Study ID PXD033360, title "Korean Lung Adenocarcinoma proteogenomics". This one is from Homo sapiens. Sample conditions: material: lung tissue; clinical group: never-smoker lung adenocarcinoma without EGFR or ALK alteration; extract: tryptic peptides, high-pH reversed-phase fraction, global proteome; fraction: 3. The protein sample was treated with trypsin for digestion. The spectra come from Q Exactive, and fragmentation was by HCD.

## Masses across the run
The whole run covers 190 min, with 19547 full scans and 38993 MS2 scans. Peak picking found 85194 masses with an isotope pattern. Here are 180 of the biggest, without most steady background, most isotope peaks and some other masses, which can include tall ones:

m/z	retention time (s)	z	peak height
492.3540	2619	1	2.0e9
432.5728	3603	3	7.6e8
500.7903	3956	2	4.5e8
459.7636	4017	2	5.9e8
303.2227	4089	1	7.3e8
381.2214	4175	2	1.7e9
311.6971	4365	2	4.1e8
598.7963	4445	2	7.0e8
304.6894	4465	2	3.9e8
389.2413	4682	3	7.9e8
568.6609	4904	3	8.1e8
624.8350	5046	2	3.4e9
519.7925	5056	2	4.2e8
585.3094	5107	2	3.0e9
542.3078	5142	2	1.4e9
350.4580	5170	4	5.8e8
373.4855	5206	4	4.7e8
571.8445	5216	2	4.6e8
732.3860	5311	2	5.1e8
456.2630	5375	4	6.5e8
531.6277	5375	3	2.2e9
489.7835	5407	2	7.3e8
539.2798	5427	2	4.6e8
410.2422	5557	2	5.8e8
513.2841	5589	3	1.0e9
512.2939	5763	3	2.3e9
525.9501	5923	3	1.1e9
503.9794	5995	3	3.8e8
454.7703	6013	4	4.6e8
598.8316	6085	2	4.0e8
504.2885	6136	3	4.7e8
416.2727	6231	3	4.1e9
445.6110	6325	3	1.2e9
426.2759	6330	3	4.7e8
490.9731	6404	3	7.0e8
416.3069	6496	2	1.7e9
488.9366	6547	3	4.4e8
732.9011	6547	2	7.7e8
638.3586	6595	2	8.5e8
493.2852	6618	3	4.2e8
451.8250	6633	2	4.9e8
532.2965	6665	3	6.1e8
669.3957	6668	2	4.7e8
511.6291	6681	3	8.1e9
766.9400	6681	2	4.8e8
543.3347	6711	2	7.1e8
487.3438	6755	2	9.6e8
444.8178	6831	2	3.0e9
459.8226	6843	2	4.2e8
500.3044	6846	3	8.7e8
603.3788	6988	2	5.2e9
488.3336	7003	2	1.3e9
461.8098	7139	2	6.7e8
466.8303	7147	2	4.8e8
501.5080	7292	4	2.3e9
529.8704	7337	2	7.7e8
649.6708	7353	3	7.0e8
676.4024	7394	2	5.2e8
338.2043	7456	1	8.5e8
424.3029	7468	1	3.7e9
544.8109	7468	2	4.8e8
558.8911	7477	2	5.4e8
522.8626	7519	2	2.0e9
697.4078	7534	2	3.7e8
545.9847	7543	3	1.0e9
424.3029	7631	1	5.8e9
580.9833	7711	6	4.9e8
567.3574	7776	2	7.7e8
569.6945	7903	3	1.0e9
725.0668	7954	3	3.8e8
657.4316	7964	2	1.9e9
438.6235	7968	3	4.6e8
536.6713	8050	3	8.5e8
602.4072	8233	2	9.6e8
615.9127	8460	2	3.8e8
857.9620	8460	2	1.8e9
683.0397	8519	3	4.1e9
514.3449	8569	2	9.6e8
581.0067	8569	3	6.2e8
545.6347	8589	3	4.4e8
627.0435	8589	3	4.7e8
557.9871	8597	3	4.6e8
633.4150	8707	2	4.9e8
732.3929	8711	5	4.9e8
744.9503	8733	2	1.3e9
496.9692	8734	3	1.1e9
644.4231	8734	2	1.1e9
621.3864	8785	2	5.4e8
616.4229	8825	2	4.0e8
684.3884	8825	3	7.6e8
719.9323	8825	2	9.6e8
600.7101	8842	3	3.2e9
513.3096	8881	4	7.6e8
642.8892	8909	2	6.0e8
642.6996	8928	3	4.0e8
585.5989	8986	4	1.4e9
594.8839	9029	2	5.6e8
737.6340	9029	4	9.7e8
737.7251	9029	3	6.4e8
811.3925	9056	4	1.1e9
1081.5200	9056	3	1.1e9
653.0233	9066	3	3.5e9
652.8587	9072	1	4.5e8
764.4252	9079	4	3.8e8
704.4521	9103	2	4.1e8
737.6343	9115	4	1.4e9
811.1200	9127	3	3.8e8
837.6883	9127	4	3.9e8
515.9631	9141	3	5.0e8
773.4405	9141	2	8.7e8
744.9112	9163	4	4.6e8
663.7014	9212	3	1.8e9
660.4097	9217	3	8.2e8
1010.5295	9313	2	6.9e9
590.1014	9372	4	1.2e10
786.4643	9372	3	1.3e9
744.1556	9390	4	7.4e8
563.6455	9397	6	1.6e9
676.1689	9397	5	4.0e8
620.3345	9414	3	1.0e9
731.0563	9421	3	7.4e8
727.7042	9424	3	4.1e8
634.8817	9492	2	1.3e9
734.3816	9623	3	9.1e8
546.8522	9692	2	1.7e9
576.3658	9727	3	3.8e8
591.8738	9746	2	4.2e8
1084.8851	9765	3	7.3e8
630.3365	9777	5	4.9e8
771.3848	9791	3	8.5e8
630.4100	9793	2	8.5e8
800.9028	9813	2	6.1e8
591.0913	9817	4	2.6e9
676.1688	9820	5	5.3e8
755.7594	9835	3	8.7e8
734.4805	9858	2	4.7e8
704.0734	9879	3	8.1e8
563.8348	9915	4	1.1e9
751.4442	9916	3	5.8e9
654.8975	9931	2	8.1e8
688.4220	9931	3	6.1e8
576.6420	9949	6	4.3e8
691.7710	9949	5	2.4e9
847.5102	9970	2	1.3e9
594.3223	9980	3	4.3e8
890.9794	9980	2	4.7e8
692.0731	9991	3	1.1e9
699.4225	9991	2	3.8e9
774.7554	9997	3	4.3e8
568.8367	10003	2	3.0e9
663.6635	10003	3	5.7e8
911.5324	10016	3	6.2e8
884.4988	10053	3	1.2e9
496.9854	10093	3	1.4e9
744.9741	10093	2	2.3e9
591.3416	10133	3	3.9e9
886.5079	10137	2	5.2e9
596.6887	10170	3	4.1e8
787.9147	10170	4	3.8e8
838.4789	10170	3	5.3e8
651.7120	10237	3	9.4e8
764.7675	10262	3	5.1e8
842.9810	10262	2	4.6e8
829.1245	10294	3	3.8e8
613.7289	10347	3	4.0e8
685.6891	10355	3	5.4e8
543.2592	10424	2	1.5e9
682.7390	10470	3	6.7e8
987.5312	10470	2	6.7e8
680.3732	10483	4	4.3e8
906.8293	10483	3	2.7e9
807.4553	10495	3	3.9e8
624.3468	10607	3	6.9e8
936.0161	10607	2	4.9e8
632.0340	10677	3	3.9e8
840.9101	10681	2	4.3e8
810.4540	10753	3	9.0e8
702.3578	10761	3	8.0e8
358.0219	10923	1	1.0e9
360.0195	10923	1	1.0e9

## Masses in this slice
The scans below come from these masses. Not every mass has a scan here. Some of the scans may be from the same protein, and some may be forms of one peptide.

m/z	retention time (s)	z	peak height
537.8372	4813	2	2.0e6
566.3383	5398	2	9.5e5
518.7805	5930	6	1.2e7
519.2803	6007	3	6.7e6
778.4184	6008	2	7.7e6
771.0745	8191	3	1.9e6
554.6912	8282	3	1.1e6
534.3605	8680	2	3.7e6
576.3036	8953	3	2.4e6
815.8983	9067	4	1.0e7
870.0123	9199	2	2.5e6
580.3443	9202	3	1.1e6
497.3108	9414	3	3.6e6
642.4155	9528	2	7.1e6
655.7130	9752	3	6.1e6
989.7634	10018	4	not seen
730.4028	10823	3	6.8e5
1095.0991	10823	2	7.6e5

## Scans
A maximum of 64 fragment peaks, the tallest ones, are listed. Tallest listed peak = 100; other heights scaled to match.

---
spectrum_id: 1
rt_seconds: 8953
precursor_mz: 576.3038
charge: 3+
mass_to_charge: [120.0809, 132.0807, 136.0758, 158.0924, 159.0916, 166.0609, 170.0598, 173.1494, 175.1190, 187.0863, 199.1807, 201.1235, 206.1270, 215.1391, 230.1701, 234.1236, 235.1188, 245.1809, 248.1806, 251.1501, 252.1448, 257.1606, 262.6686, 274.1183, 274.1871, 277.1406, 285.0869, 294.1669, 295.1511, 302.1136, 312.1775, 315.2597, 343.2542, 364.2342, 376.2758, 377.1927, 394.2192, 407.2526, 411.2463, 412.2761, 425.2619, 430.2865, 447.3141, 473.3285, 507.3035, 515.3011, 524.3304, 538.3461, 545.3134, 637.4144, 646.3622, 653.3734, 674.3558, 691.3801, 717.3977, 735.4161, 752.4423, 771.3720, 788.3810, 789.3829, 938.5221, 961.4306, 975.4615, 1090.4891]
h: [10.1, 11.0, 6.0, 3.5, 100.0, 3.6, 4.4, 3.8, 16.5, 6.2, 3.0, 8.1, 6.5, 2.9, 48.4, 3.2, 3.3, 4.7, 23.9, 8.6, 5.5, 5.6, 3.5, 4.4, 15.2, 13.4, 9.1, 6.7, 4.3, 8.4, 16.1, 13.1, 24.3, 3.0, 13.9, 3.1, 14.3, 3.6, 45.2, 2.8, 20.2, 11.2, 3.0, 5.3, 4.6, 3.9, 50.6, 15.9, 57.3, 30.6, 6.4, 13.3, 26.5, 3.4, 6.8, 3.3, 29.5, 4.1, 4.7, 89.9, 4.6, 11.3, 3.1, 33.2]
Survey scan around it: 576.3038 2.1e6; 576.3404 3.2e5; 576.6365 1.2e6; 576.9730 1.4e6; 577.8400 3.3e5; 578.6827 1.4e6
Labelled peaks: 159.09 [Imm-W], 789.38 [b5], 545.31 [b3], 524.33 [y4], 230.17 [whole tag], 411.25 [y3], 1090.49 [b7], 637.41 [y5], 752.44 [y6], 674.36 [b4], 343.25 [b1], 274.19 [y2], 394.22 [y3-NH3], 315.26 [a1], 430.29 [b2], 251.15 [internal IH], 302.11 [internal DW], 294.17 [internal HR], 206.13 [y3^2], 646.36 [a4], 257.16 [y2-NH3], 938.52 [y7], 507.30 [y4-NH3], 274.12 [internal DW-CO], 771.37 [b5-H2O], 407.25 [internal IHR], 262.67 [y4^2], 735.42 [y6-NH3], 975.46 [b6], 364.23 [internal IIH], 412.28 [b2-H2O]
Candidate sequences:
1) (+229.16)-ISDEDWDIIHRV (prob. 99%)
Protein: Peroxisomal multifunctional enzyme type 2 (HSD17B4, P51659)

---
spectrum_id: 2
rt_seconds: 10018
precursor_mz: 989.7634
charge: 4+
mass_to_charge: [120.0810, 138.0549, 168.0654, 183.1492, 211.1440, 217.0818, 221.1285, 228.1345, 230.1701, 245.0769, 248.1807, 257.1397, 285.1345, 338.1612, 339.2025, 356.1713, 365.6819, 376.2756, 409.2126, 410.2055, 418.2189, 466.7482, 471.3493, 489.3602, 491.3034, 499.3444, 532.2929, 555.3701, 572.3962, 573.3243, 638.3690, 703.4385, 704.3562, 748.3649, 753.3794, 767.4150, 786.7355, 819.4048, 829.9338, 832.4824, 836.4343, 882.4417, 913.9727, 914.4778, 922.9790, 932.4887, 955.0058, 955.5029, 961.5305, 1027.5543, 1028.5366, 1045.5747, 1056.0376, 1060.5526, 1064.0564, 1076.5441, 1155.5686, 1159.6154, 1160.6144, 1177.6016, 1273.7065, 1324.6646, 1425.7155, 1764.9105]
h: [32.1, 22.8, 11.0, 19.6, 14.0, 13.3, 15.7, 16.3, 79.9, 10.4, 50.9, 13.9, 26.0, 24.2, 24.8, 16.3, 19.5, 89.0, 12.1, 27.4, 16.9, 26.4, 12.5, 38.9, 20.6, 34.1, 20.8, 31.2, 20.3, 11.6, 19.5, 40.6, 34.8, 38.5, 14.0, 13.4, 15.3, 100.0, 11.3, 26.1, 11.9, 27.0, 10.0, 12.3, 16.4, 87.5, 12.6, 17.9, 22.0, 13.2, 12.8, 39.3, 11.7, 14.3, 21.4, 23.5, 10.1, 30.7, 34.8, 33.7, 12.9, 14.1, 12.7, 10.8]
Labelled peaks: 819.40 [b6], 376.28 [y1], 932.49 [b7], 230.17 [whole tag], 703.44 [y4-CH4SO], 1045.57 [b8], 489.36 [y2], 748.36 [b5], 1160.61 [b20-NH3^2], 1177.60 [y8-CH4SO], 120.08 [Imm-F], 1159.62 [b9], 832.48 [y5-CH4SO], 339.20 [internal PLQ], 1076.54 [y7-CH4SO], 1064.06 [b18^2], 532.29 [b3], 955.50 [b16^2 isotope], 356.17 [internal HFA], 1324.66 [y9-CH4SO], 1027.55 [b8-H2O], 1028.54 [b17^2], 1425.72 [y10-CH4SO], 955.01 [b16^2], 471.35 [y2-H2O], 914.48 [b7-H2O]
Candidate sequences:
1) (+229.16)-SSQSEALLNITNNGIHFAPLQTFTDEEM(+15.99)MIK(+229.16) picked at isotope +2 (prob. 45%)
2) (+229.16)-SSQSEALLNITNNGIHFAPLQTFTDEEMM(+15.99)IK(+229.16) picked at isotope +2 (prob. 40%)
Localization is not certain.
Protein: Short/branched chain specific acyl-CoA dehydrogenase, mitochondrial (ACADSB, P45954)

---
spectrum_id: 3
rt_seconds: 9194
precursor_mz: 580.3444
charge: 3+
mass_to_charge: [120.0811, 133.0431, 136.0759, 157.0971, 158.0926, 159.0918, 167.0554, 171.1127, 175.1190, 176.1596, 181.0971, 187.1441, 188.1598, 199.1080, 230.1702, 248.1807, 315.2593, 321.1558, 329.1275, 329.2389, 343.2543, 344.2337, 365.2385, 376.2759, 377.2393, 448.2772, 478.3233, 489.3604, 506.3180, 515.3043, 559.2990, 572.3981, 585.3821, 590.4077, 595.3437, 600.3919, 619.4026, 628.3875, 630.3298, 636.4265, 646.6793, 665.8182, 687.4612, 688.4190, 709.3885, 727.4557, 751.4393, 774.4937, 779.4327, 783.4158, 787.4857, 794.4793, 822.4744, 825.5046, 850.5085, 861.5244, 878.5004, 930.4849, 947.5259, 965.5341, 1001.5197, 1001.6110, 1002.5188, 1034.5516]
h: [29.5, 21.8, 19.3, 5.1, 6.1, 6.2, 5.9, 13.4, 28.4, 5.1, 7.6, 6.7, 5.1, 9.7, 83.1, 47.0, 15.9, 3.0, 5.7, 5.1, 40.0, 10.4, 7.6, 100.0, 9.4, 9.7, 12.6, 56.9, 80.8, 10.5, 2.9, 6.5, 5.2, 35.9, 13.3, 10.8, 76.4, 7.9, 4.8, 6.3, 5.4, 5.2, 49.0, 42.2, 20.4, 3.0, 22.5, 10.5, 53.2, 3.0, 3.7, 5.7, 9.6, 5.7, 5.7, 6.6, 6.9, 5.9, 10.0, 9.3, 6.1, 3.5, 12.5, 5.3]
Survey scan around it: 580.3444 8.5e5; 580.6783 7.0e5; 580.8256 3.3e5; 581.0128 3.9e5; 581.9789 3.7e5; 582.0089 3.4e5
Labelled peaks: 376.28 [y1], 230.17 [whole tag], 506.32 [b2], 619.40 [b3], 489.36 [y2], 779.43 [b4], 687.46 [y4], 343.25 [b1], 590.41 [y3], 751.44 [a4], 133.04 [Imm-C(cam)], 136.08 [Imm-Y], 315.26 [a1], 171.11 [internal PT-CO], 478.32 [a2], 774.49 [y5], 344.23 [y4^2], 947.53 [b6-H2O], 199.11 [internal PT], 965.53 [b6], 181.10 [internal PT-H2O], 878.50 [b5], 861.52 [y6], 572.40 [y3-H2O], 850.51 [a5], 1034.55 [b7-H2O]
Candidate sequences:
1) (+229.16)-LYLC(+57.02)VSSPTIK(+229.16) (prob. 99%)
Protein: Cytoplasmic polyadenylation element-binding protein 2 (CPEB2, Q7Z5Q1) (or a close relative)

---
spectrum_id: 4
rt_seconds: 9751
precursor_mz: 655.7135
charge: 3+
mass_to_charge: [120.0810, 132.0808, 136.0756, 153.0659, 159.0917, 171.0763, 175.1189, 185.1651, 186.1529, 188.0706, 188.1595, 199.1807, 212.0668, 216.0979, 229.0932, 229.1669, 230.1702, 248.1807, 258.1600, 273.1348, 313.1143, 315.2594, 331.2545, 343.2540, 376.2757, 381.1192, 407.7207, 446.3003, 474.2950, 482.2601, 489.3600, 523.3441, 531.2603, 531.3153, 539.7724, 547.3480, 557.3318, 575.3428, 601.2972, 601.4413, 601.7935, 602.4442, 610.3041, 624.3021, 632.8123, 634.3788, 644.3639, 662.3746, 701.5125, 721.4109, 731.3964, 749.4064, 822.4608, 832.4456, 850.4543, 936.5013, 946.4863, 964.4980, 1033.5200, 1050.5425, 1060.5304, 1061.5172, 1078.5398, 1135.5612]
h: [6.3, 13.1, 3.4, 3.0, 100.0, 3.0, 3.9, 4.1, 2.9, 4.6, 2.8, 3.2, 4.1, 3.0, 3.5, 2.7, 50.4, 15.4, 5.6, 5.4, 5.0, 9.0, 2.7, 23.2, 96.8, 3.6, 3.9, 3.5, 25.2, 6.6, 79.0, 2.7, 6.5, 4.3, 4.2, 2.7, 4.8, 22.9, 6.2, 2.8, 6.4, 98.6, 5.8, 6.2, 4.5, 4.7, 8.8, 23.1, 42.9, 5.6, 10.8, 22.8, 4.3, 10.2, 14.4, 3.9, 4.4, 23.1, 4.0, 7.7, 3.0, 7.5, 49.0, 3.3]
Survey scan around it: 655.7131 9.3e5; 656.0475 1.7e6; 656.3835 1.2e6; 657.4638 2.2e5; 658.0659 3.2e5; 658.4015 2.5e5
Labelled peaks: 159.09 [Imm-W], 602.44 [y3], 376.28 [y1], 489.36 [y2], 230.17 [whole tag], 1078.54 [b8], 701.51 [y4], 474.30 [b2], 343.25 [b1], 662.37 [b4], 964.50 [b7], 575.34 [b3], 749.41 [b5], 850.45 [b6], 731.40 [b5-H2O], 832.45 [b6-H2O], 315.26 [a1], 644.36 [b4-H2O], 1050.54 [a8], 1061.52 [b8-NH3], 721.41 [a5], 557.33 [b3-H2O], 634.38 [a4], 946.49 [b7-H2O], 822.46 [a6], 936.50 [a7], 446.30 [a2], 229.09 [internal NN], 1060.53 [b8-H2O], 216.10 [internal TN], 547.35 [a3]
Candidate sequences:
1) (+229.16)-LMTSSTNNWVLIK(+229.16) (prob. 99%)
Protein: AP-3 complex subunit delta-1 (AP3D1, O14617)

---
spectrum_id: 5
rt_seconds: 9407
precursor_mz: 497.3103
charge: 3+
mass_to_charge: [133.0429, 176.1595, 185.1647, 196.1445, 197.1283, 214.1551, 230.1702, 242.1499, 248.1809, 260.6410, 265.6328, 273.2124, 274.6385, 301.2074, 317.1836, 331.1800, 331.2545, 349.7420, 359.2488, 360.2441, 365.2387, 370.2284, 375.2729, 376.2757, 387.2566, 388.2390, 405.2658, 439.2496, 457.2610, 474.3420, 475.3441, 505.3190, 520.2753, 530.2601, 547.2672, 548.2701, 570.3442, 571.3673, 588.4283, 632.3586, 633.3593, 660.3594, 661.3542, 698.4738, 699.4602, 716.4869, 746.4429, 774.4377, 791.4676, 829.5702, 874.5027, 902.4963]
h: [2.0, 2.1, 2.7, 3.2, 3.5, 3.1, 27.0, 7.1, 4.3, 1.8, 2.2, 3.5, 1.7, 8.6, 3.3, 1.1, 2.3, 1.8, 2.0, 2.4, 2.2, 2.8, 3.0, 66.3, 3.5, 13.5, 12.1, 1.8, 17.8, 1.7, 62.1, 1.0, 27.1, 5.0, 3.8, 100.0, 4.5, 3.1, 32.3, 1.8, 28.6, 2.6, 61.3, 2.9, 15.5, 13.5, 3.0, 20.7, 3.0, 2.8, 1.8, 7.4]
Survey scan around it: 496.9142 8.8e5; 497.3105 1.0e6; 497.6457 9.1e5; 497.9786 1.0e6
Labelled peaks: 548.27 [b3], 376.28 [y1], 475.34 [y2], 661.35 [b4], 588.43 [y3], 633.36 [a4], 520.28 [a3], 230.17 [whole tag], 774.44 [b5], 699.46 [y4-NH3], 388.24 [b2], 716.49 [y4], 301.21 [b1], 902.50 [b6], 242.15 [internal LQ], 530.26 [b3-H2O], 273.21 [a1], 214.16 [internal LQ-CO], 746.44 [a5], 698.47 [y4-H2O], 829.57 [y5], 370.23 [b2-H2O], 360.24 [a2], 133.04 [Imm-C(cam)], 359.25 [y1-NH3], 874.50 [a6]
Candidate sequences:
1) (+229.16)-ASC(+57.02)ILQLVK(+229.16) (prob. 99%)
Protein: AP-3 complex subunit delta-1 (AP3D1, O14617)

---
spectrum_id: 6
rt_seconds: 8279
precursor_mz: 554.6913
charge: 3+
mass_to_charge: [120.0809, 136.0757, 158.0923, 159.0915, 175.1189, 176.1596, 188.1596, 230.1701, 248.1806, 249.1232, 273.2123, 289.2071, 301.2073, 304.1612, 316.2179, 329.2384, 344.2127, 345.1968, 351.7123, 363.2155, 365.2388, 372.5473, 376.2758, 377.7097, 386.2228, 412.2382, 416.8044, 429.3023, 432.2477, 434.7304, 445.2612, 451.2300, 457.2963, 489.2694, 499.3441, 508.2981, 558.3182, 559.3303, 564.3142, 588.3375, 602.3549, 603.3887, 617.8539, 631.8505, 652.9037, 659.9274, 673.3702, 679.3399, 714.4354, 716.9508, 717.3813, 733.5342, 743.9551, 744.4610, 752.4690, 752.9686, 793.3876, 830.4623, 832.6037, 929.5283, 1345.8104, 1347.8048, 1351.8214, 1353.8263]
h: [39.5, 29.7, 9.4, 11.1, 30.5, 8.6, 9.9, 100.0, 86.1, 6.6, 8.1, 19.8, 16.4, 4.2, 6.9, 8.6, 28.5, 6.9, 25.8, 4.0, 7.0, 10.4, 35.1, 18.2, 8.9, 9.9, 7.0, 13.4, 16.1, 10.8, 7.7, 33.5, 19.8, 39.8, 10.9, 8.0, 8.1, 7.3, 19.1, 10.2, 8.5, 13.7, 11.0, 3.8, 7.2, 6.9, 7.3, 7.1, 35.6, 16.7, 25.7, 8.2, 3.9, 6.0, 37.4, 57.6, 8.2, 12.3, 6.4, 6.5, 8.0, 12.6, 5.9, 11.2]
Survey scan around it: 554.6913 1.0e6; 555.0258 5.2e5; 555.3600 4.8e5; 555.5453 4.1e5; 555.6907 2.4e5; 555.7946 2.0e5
Labelled peaks: 230.17 [whole tag], 376.28 [y1], 344.21 [b1], 717.38 [b4], 457.30 [b2], 603.39 [y6^2], 429.30 [a2], 830.46 [b5], 588.34 [b3], 733.53 [y2], 416.80 [y3^2], 316.22 [a1], 659.93 [y7^2], 929.53 [b6], 832.60 [y3]
Candidate sequences:
1) (+229.16)-NLMEIVK(+229.16)K(+229.16) (prob. 99%)
Protein: AP-3 complex subunit delta-1 (AP3D1, O14617)

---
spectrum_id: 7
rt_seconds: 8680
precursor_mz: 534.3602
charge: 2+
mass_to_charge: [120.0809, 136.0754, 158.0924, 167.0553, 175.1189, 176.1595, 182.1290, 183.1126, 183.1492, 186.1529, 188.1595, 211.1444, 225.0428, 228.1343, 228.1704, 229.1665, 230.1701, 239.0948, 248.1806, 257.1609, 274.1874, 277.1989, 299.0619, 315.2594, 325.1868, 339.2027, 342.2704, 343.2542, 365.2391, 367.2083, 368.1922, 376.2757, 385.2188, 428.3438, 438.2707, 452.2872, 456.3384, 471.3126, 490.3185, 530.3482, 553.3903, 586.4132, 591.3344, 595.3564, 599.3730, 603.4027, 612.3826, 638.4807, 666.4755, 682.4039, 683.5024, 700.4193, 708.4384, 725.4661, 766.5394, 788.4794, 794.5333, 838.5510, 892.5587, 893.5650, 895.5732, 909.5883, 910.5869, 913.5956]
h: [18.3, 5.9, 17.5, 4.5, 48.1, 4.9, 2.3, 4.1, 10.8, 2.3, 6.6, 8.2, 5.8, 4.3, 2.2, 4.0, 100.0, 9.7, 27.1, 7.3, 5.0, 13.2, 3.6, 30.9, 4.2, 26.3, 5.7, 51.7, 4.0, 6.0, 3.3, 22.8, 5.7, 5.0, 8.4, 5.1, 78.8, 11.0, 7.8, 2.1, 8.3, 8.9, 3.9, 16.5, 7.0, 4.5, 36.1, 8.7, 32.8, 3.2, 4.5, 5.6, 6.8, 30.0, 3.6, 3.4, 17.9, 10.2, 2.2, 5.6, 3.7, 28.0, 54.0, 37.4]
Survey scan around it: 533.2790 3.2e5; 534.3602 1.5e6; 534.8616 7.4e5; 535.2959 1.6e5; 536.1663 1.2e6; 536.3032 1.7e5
Labelled peaks: 230.17 [whole tag], 456.34 [b2], 343.25 [b1], 175.12 [y1], 612.38 [y5], 666.48 [b4], 315.26 [a1], 725.47 [y6], 339.20 [internal PLQ], 794.53 [b5], 158.09 [y1-NH3], 595.36 [y5-NH3], 183.15 [internal LP-CO], 638.48 [a4], 438.27 [internal PLQV], 553.39 [b3], 211.14 [internal LP], 257.16 [y2-NH3], 708.44 [y6-NH3], 385.22 [y3-NH3], 452.29 [internal LPLQ], 428.34 [a2], 274.19 [y2], 228.13 [internal QV], 766.54 [a5]
Candidate sequences:
1) (+229.16)-LLPLQVR (prob. 60%)
2) (+229.16)-ILPLQVR (prob. 35%)
The I/L forms fit the peaks equally well.
Protein: Cytoplasmic polyadenylation element-binding protein 2 (CPEB2, Q7Z5Q1) (or a close relative)

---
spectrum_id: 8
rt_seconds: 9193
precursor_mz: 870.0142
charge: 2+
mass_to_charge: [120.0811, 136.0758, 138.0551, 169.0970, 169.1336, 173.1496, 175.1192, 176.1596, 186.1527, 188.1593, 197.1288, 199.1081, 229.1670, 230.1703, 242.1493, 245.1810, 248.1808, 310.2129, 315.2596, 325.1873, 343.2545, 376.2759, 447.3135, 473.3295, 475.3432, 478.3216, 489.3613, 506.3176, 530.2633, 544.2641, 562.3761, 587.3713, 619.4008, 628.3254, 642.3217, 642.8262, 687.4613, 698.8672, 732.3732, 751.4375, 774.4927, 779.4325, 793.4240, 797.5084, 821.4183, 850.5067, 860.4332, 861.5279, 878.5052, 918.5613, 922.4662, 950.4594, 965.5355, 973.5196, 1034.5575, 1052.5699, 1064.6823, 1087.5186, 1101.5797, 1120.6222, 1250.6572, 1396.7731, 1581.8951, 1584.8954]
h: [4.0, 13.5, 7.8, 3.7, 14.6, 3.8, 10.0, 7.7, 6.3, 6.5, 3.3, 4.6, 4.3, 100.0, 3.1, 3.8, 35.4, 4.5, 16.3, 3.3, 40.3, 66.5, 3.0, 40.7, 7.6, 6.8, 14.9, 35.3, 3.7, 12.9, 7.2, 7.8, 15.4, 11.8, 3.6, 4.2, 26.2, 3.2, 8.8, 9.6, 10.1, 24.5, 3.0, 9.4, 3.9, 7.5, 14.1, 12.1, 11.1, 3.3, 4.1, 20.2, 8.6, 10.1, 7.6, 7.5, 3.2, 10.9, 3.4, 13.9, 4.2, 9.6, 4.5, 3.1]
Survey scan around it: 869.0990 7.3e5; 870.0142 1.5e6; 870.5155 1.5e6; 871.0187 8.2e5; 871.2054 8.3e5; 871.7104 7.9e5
The same neutral mass as scan 3, at another charge and at about the same time. Shared peaks include scan 3's b4, b5, b6, y1, y2, y4, y5 and y6.
Labelled peaks: 230.17 [whole tag], 376.28 [y1], 343.25 [b1], 506.32 [b2], 687.46 [y4], 779.43 [b4], 315.26 [a1], 619.40 [b3], 489.36 [y2], 1120.62 [y8], 136.08 [Imm-Y], 861.53 [y6], 878.51 [b5], 774.49 [y5], 1396.77 [y10], 751.44 [a4], 965.54 [b6], 1034.56 [b7-H2O], 850.51 [a5], 1052.57 [b7], 478.32 [a2], 199.11 [internal PT], 1250.66 [b9]
Candidate sequences:
1) (+229.16)-LYLC(+57.02)VSSPTIK(+229.16) (prob. 99%)
Protein: Cytoplasmic polyadenylation element-binding protein 2 (CPEB2, Q7Z5Q1) (or a close relative)

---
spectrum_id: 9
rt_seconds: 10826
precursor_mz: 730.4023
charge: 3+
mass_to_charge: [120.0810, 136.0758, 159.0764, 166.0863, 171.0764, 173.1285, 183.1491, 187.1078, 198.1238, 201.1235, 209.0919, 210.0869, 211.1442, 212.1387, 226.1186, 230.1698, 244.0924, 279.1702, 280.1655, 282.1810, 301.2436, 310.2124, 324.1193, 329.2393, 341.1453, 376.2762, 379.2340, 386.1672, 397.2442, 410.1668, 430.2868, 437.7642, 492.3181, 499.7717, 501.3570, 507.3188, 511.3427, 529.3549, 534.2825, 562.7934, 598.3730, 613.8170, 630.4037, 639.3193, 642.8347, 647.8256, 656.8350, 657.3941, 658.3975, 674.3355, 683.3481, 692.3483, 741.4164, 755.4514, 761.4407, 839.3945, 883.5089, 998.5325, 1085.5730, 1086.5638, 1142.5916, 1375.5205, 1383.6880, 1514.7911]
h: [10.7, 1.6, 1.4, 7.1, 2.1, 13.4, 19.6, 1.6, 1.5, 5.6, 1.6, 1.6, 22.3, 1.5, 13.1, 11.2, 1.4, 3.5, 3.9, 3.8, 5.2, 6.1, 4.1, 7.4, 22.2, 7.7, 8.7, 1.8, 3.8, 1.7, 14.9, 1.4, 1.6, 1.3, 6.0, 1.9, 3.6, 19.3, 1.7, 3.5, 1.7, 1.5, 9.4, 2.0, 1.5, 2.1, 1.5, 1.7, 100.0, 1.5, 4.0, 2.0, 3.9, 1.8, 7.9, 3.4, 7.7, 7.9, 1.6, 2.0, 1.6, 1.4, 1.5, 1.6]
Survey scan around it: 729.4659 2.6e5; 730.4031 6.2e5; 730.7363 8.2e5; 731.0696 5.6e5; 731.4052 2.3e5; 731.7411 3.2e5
Labelled peaks: 658.40 [b4], 211.14 [internal LP], 341.15 [internal PQD], 183.15 [internal LP-CO], 529.35 [b3], 430.29 [b2], 173.13 [internal TV-CO], 226.12 [internal PQ], 230.17 [whole tag], 120.08 [Imm-F], 630.40 [a4], 998.53 [b7], 883.51 [b6], 329.24 [b1], 166.09 [y1], 310.21 [internal PLV], 501.36 [a3], 201.12 [internal TV], 301.24 [a1], 397.24 [internal PLVS], 282.18 [internal ALP], 511.34 [b3-H2O], 279.17 [y2], 755.45 [b5], 657.39 [y6-H2O], 187.11 [internal VS], 1142.59 [b9], 1085.57 [b8], 1514.79 [b13], 198.12 [internal PQ-CO], 1383.69 [b12-H2O], 244.09 [internal QD], 159.08 [internal GT]
Candidate sequences:
1) (+229.16)-VTVEPQDSGTSALPLVSLF (prob. 99%)
Protein: Mannosyl-oligosaccharide glucosidase (MOGS, Q13724)

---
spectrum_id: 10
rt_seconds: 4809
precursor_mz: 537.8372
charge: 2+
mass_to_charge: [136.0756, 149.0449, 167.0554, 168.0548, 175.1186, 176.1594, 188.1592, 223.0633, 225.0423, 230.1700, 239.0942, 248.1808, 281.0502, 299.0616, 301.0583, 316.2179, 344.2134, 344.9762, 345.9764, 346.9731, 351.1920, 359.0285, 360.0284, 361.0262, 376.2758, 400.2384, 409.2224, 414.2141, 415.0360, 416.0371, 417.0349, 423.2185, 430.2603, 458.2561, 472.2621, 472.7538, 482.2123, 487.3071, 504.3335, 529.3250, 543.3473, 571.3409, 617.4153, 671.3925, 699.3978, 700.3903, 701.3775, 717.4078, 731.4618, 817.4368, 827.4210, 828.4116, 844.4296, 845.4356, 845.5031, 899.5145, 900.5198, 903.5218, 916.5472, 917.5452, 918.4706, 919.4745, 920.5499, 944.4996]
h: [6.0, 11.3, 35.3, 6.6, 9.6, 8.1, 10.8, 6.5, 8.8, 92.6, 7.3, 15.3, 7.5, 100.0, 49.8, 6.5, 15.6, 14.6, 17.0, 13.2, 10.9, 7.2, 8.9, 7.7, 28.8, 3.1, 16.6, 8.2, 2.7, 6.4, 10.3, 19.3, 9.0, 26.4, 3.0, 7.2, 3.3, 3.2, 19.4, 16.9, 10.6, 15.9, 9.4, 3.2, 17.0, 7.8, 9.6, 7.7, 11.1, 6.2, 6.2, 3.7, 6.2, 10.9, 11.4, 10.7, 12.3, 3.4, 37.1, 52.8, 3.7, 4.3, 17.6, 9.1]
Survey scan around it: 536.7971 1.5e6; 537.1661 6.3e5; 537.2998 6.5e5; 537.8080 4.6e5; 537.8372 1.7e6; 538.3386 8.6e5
Labelled peaks: 230.17 [whole tag], 376.28 [y1], 458.26 [b3], 504.33 [y3], 699.40 [b6], 529.33 [prec-NH3^2], 571.34 [b4], 344.21 [b2], 731.46 [y5], 543.35 [a4], 617.42 [y4], 430.26 [a3], 316.22 [a2], 487.31 [y3-NH3]
Candidate sequences:
1) (+229.16)-GGNIGAK(+229.16) (prob. 75%)
Protein: Peroxisomal multifunctional enzyme type 2 (HSD17B4, P51659), if the peptide is right

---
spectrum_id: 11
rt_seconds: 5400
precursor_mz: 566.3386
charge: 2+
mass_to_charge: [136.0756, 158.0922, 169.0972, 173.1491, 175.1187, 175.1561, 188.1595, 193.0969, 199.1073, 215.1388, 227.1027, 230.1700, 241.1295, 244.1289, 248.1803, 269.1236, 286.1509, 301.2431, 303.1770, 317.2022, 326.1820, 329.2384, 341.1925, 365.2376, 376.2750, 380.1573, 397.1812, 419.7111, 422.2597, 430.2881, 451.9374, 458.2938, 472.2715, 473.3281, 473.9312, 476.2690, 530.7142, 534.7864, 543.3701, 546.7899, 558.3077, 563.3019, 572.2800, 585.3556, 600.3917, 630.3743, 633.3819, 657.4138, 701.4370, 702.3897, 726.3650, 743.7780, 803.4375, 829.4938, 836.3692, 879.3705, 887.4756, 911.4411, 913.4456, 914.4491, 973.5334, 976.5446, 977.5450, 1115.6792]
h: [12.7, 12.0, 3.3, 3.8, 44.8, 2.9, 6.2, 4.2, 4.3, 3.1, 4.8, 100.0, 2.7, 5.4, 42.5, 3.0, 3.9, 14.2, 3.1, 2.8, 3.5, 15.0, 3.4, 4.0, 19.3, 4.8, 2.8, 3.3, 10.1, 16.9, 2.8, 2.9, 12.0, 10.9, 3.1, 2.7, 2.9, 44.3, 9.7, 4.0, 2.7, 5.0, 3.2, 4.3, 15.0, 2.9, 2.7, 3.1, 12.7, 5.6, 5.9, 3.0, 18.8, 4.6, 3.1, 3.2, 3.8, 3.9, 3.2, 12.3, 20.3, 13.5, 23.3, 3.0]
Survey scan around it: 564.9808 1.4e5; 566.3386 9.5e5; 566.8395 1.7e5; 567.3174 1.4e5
Labelled peaks: 230.17 [whole tag], 175.12 [y1], 803.44 [y7], 430.29 [b2], 600.39 [b4], 329.24 [b1], 301.24 [a1], 701.44 [b5], 158.09 [y1-NH3], 543.37 [b3], 702.39 [y6], 829.49 [b6], 286.15 [y2-NH3], 572.28 [y5-NH3], 303.18 [y2]
Candidate sequences:
1) (+229.16)-VTLGTQQR (prob. 99%)
Protein: Schlafen family member 5 (SLFN5, Q08AF3)

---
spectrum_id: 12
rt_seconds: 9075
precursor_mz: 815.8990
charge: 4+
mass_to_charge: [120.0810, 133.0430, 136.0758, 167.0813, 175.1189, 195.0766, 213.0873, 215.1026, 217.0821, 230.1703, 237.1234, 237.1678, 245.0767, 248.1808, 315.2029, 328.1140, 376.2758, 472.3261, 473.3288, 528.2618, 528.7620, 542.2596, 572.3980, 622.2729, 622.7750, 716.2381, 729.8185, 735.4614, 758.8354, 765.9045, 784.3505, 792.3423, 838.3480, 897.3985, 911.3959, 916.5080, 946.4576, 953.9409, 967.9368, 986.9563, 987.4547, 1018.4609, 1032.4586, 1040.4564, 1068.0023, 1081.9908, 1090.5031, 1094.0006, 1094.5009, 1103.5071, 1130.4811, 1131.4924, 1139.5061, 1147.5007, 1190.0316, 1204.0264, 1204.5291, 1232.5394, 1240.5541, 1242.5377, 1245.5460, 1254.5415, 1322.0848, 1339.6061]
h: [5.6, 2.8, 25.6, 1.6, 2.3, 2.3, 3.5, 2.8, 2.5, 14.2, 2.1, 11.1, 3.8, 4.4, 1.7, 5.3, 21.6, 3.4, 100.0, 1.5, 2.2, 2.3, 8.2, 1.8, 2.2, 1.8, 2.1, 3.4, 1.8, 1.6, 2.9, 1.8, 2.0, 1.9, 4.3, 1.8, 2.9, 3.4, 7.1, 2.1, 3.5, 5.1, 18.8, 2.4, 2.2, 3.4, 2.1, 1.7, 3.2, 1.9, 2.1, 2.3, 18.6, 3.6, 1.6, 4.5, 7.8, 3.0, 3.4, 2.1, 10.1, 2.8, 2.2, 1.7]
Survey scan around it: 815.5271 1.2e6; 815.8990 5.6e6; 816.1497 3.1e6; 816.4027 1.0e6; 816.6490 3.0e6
Labelled peaks: none
Candidate sequences: unidentified

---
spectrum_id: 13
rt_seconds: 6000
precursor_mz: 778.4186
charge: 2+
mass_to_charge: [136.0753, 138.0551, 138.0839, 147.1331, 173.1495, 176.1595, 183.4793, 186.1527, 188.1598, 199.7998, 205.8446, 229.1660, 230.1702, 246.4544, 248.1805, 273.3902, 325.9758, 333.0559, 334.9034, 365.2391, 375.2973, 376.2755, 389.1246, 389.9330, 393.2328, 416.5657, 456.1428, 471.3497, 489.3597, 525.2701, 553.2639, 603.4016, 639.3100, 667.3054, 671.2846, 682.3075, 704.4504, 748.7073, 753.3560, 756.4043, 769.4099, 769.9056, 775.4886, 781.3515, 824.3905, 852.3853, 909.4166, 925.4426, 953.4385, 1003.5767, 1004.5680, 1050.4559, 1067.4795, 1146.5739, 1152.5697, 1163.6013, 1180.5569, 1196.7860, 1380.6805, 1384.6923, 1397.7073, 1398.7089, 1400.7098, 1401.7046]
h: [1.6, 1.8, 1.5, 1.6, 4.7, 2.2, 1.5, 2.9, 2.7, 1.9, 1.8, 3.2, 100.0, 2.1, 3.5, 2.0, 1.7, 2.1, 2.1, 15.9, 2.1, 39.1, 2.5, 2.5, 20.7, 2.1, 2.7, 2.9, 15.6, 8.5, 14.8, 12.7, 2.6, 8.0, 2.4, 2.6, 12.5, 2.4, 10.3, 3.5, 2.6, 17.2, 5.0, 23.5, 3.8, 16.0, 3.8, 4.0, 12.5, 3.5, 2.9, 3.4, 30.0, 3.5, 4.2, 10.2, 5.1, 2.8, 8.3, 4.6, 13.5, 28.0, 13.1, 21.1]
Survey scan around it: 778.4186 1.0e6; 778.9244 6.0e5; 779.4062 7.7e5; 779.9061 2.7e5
Labelled peaks: 230.17 [whole tag], 376.28 [y1], 1067.48 [b7], 781.35 [b4], 393.23 [b1], 769.91 [prec-NH3^2], 852.39 [b5], 365.24 [a1], 489.36 [y2], 553.26 [b2], 603.40 [y3], 704.45 [y4], 953.44 [b6], 753.36 [a4], 1163.60 [y8], 525.27 [a2], 667.31 [b3], 1180.56 [b8], 775.49 [y5], 1152.57 [a8], 925.44 [a6], 824.39 [a5], 1146.57 [y8-NH3], 1003.58 [y7], 1050.46 [b7-NH3], 471.35 [y2-H2O], 639.31 [a3], 769.41 [prec-H2O^2], 389.12 [internal C(+57.02)NN], 136.08 [Imm-Y]
Candidate sequences:
1) (+229.16)-YC(+57.02)NNATNLK(+229.16) (prob. 99%)
Protein: NADPH oxidase 2 (CYBB, P04839)

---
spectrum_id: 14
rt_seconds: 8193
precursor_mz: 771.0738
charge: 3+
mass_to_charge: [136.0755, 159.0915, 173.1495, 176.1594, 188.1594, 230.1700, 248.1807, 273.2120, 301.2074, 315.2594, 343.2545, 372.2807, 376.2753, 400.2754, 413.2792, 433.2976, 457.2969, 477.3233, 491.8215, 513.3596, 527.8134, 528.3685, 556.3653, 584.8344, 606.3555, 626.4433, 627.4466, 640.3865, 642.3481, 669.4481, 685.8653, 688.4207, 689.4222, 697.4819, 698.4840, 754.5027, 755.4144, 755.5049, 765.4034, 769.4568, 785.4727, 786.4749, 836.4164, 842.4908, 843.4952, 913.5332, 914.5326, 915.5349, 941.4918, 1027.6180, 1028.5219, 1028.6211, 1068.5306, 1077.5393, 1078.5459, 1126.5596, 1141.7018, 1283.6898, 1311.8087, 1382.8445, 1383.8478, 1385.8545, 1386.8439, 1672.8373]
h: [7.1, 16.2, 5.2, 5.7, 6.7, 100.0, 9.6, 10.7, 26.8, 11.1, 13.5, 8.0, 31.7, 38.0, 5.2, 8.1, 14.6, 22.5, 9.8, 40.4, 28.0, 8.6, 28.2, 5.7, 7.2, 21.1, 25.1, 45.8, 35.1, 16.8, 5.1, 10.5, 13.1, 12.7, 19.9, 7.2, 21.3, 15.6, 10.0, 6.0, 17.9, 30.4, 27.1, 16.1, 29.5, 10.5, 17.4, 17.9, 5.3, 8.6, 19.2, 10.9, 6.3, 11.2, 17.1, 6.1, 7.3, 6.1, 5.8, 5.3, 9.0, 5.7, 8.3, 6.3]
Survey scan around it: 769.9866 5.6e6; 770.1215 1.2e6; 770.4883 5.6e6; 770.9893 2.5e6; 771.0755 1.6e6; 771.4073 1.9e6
Labelled peaks: 230.17 [whole tag], 640.39 [y3], 642.35 [b9^2], 376.28 [y1], 556.37 [b3], 527.81 [b7^2], 836.42 [b12^2], 477.32 [y2], 755.41 [y4], 1028.52 [y6], 669.45 [b4], 159.09 [Imm-W], 457.30 [b2], 343.25 [b1], 315.26 [a1], 765.40 [prec-NH3^3], 528.37 [a3], 136.08 [Imm-Y], 1283.69 [b9], 584.83 [b8^2], 941.49 [y5], 413.28 [b5^2], 685.87 [b10^2]
Candidate sequences:
1) (+229.16)-LNVIRNDNDSWDYTK(+229.16) (prob. 99%)
Protein: Heterogeneous nuclear ribonucleoprotein L-like (HNRNPLL, Q8WVV9)

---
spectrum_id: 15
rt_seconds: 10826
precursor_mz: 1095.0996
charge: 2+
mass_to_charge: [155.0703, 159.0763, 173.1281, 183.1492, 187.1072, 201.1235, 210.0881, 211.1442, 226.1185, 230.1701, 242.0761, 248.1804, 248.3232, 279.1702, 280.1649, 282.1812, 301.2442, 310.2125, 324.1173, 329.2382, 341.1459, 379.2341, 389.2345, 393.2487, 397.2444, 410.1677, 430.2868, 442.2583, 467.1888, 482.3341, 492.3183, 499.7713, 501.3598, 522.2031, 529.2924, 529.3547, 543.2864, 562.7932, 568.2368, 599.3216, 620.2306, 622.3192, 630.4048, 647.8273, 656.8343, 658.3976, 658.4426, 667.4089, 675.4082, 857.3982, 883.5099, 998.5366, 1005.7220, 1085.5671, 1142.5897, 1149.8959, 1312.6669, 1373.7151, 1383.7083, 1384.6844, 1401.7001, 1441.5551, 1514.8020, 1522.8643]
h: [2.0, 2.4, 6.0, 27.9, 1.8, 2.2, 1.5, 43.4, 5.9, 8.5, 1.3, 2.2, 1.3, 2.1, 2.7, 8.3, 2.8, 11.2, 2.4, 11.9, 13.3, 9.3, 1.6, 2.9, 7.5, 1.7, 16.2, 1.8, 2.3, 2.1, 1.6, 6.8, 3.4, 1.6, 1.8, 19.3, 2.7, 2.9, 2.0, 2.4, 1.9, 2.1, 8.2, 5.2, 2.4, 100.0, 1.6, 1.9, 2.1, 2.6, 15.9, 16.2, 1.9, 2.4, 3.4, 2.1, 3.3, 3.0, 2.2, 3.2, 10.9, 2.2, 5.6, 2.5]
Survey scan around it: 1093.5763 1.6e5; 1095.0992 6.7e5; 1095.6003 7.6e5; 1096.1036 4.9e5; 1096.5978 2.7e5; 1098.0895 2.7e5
The same neutral mass as scan 9, in a different charge state and at about the same time. Shared peaks include scan 9's b3, b4, b6, b7, b8, b9, b13 and y2.
Labelled peaks: 658.40 [b4], 211.14 [internal LP], 183.15 [internal LP-CO], 529.35 [b3], 430.29 [b2], 998.54 [b7], 883.51 [b6], 341.15 [internal PQD], 329.24 [b1], 310.21 [internal PLV], 1401.70 [b12], 230.17 [whole tag], 282.18 [internal ALP], 630.40 [a4], 397.24 [internal PLVS], 173.13 [internal TV-CO], 226.12 [internal PQ], 1514.80 [b13], 501.36 [a3], 1142.59 [b9], 1312.67 [b11-H2O], 1384.68 [b12-NH3], 1373.72 [a12], 301.24 [a1], 1085.57 [b8], 159.08 [internal GT], 201.12 [internal TV], 1383.71 [b12-H2O], 279.17 [y2], 675.41 [y6], 187.11 [internal VS]
Candidate sequences:
1) (+229.16)-VTVEPQDSGTSALPLVSLF (prob. 99%)
Protein: Mannosyl-oligosaccharide glucosidase (MOGS, Q13724)

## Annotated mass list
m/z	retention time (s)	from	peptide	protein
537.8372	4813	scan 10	(+229.16)-GGNIGAK(+229.16) (uncertain)	HSD17B4, if the peptide is right
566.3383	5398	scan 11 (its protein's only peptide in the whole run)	(+229.16)-VTLGTQQR	SLFN5 (rests on one peptide)
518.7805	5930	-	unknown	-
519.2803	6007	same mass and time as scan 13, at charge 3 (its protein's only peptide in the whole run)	(+229.16)-YC(+57.02)NNATNLK(+229.16)	CYBB (rests on one peptide)
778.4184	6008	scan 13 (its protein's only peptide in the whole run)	(+229.16)-YC(+57.02)NNATNLK(+229.16)	CYBB (rests on one peptide)
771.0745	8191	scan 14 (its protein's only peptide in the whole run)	(+229.16)-LNVIRNDNDSWDYTK(+229.16)	HNRNPLL (rests on one peptide)
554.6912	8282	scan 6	(+229.16)-NLMEIVK(+229.16)K(+229.16)	AP3D1
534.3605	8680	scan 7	(+229.16)-LLPLQVR (I or L uncertain)	CPEB2 (or a close relative)
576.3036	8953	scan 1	(+229.16)-ISDEDWDIIHRV	HSD17B4
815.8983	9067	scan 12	unknown	-
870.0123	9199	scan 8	(+229.16)-LYLC(+57.02)VSSPTIK(+229.16)	CPEB2 (or a close relative)
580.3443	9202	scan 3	(+229.16)-LYLC(+57.02)VSSPTIK(+229.16)	CPEB2 (or a close relative)
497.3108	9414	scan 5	(+229.16)-ASC(+57.02)ILQLVK(+229.16)	AP3D1
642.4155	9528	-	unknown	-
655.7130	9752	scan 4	(+229.16)-LMTSSTNNWVLIK(+229.16)	AP3D1
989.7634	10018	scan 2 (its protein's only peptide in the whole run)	(+229.16)-SSQSEALLNITNNGIHFAPLQTFTDEEM(+15.99)MIK(+229.16) picked at isotope +2 (site uncertain)	ACADSB (rests on one peptide)
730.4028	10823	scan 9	(+229.16)-VTVEPQDSGTSALPLVSLF	MOGS
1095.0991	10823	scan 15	(+229.16)-VTVEPQDSGTSALPLVSLF	MOGS

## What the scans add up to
- Scans 3, 7 and 8: 2 peptides of Cytoplasmic polyadenylation element-binding protein 2 (CPEB2, Q7Z5Q1). These scans cover residues 207-213 and 402-412 of its 589 residues. Each could also come from a close relative.
- Scans 4, 5 and 6: 3 peptides of AP-3 complex subunit delta-1 (AP3D1, O14617). These scans cover residues 228-240, 372-379 and 572-580 of its 1153 residues.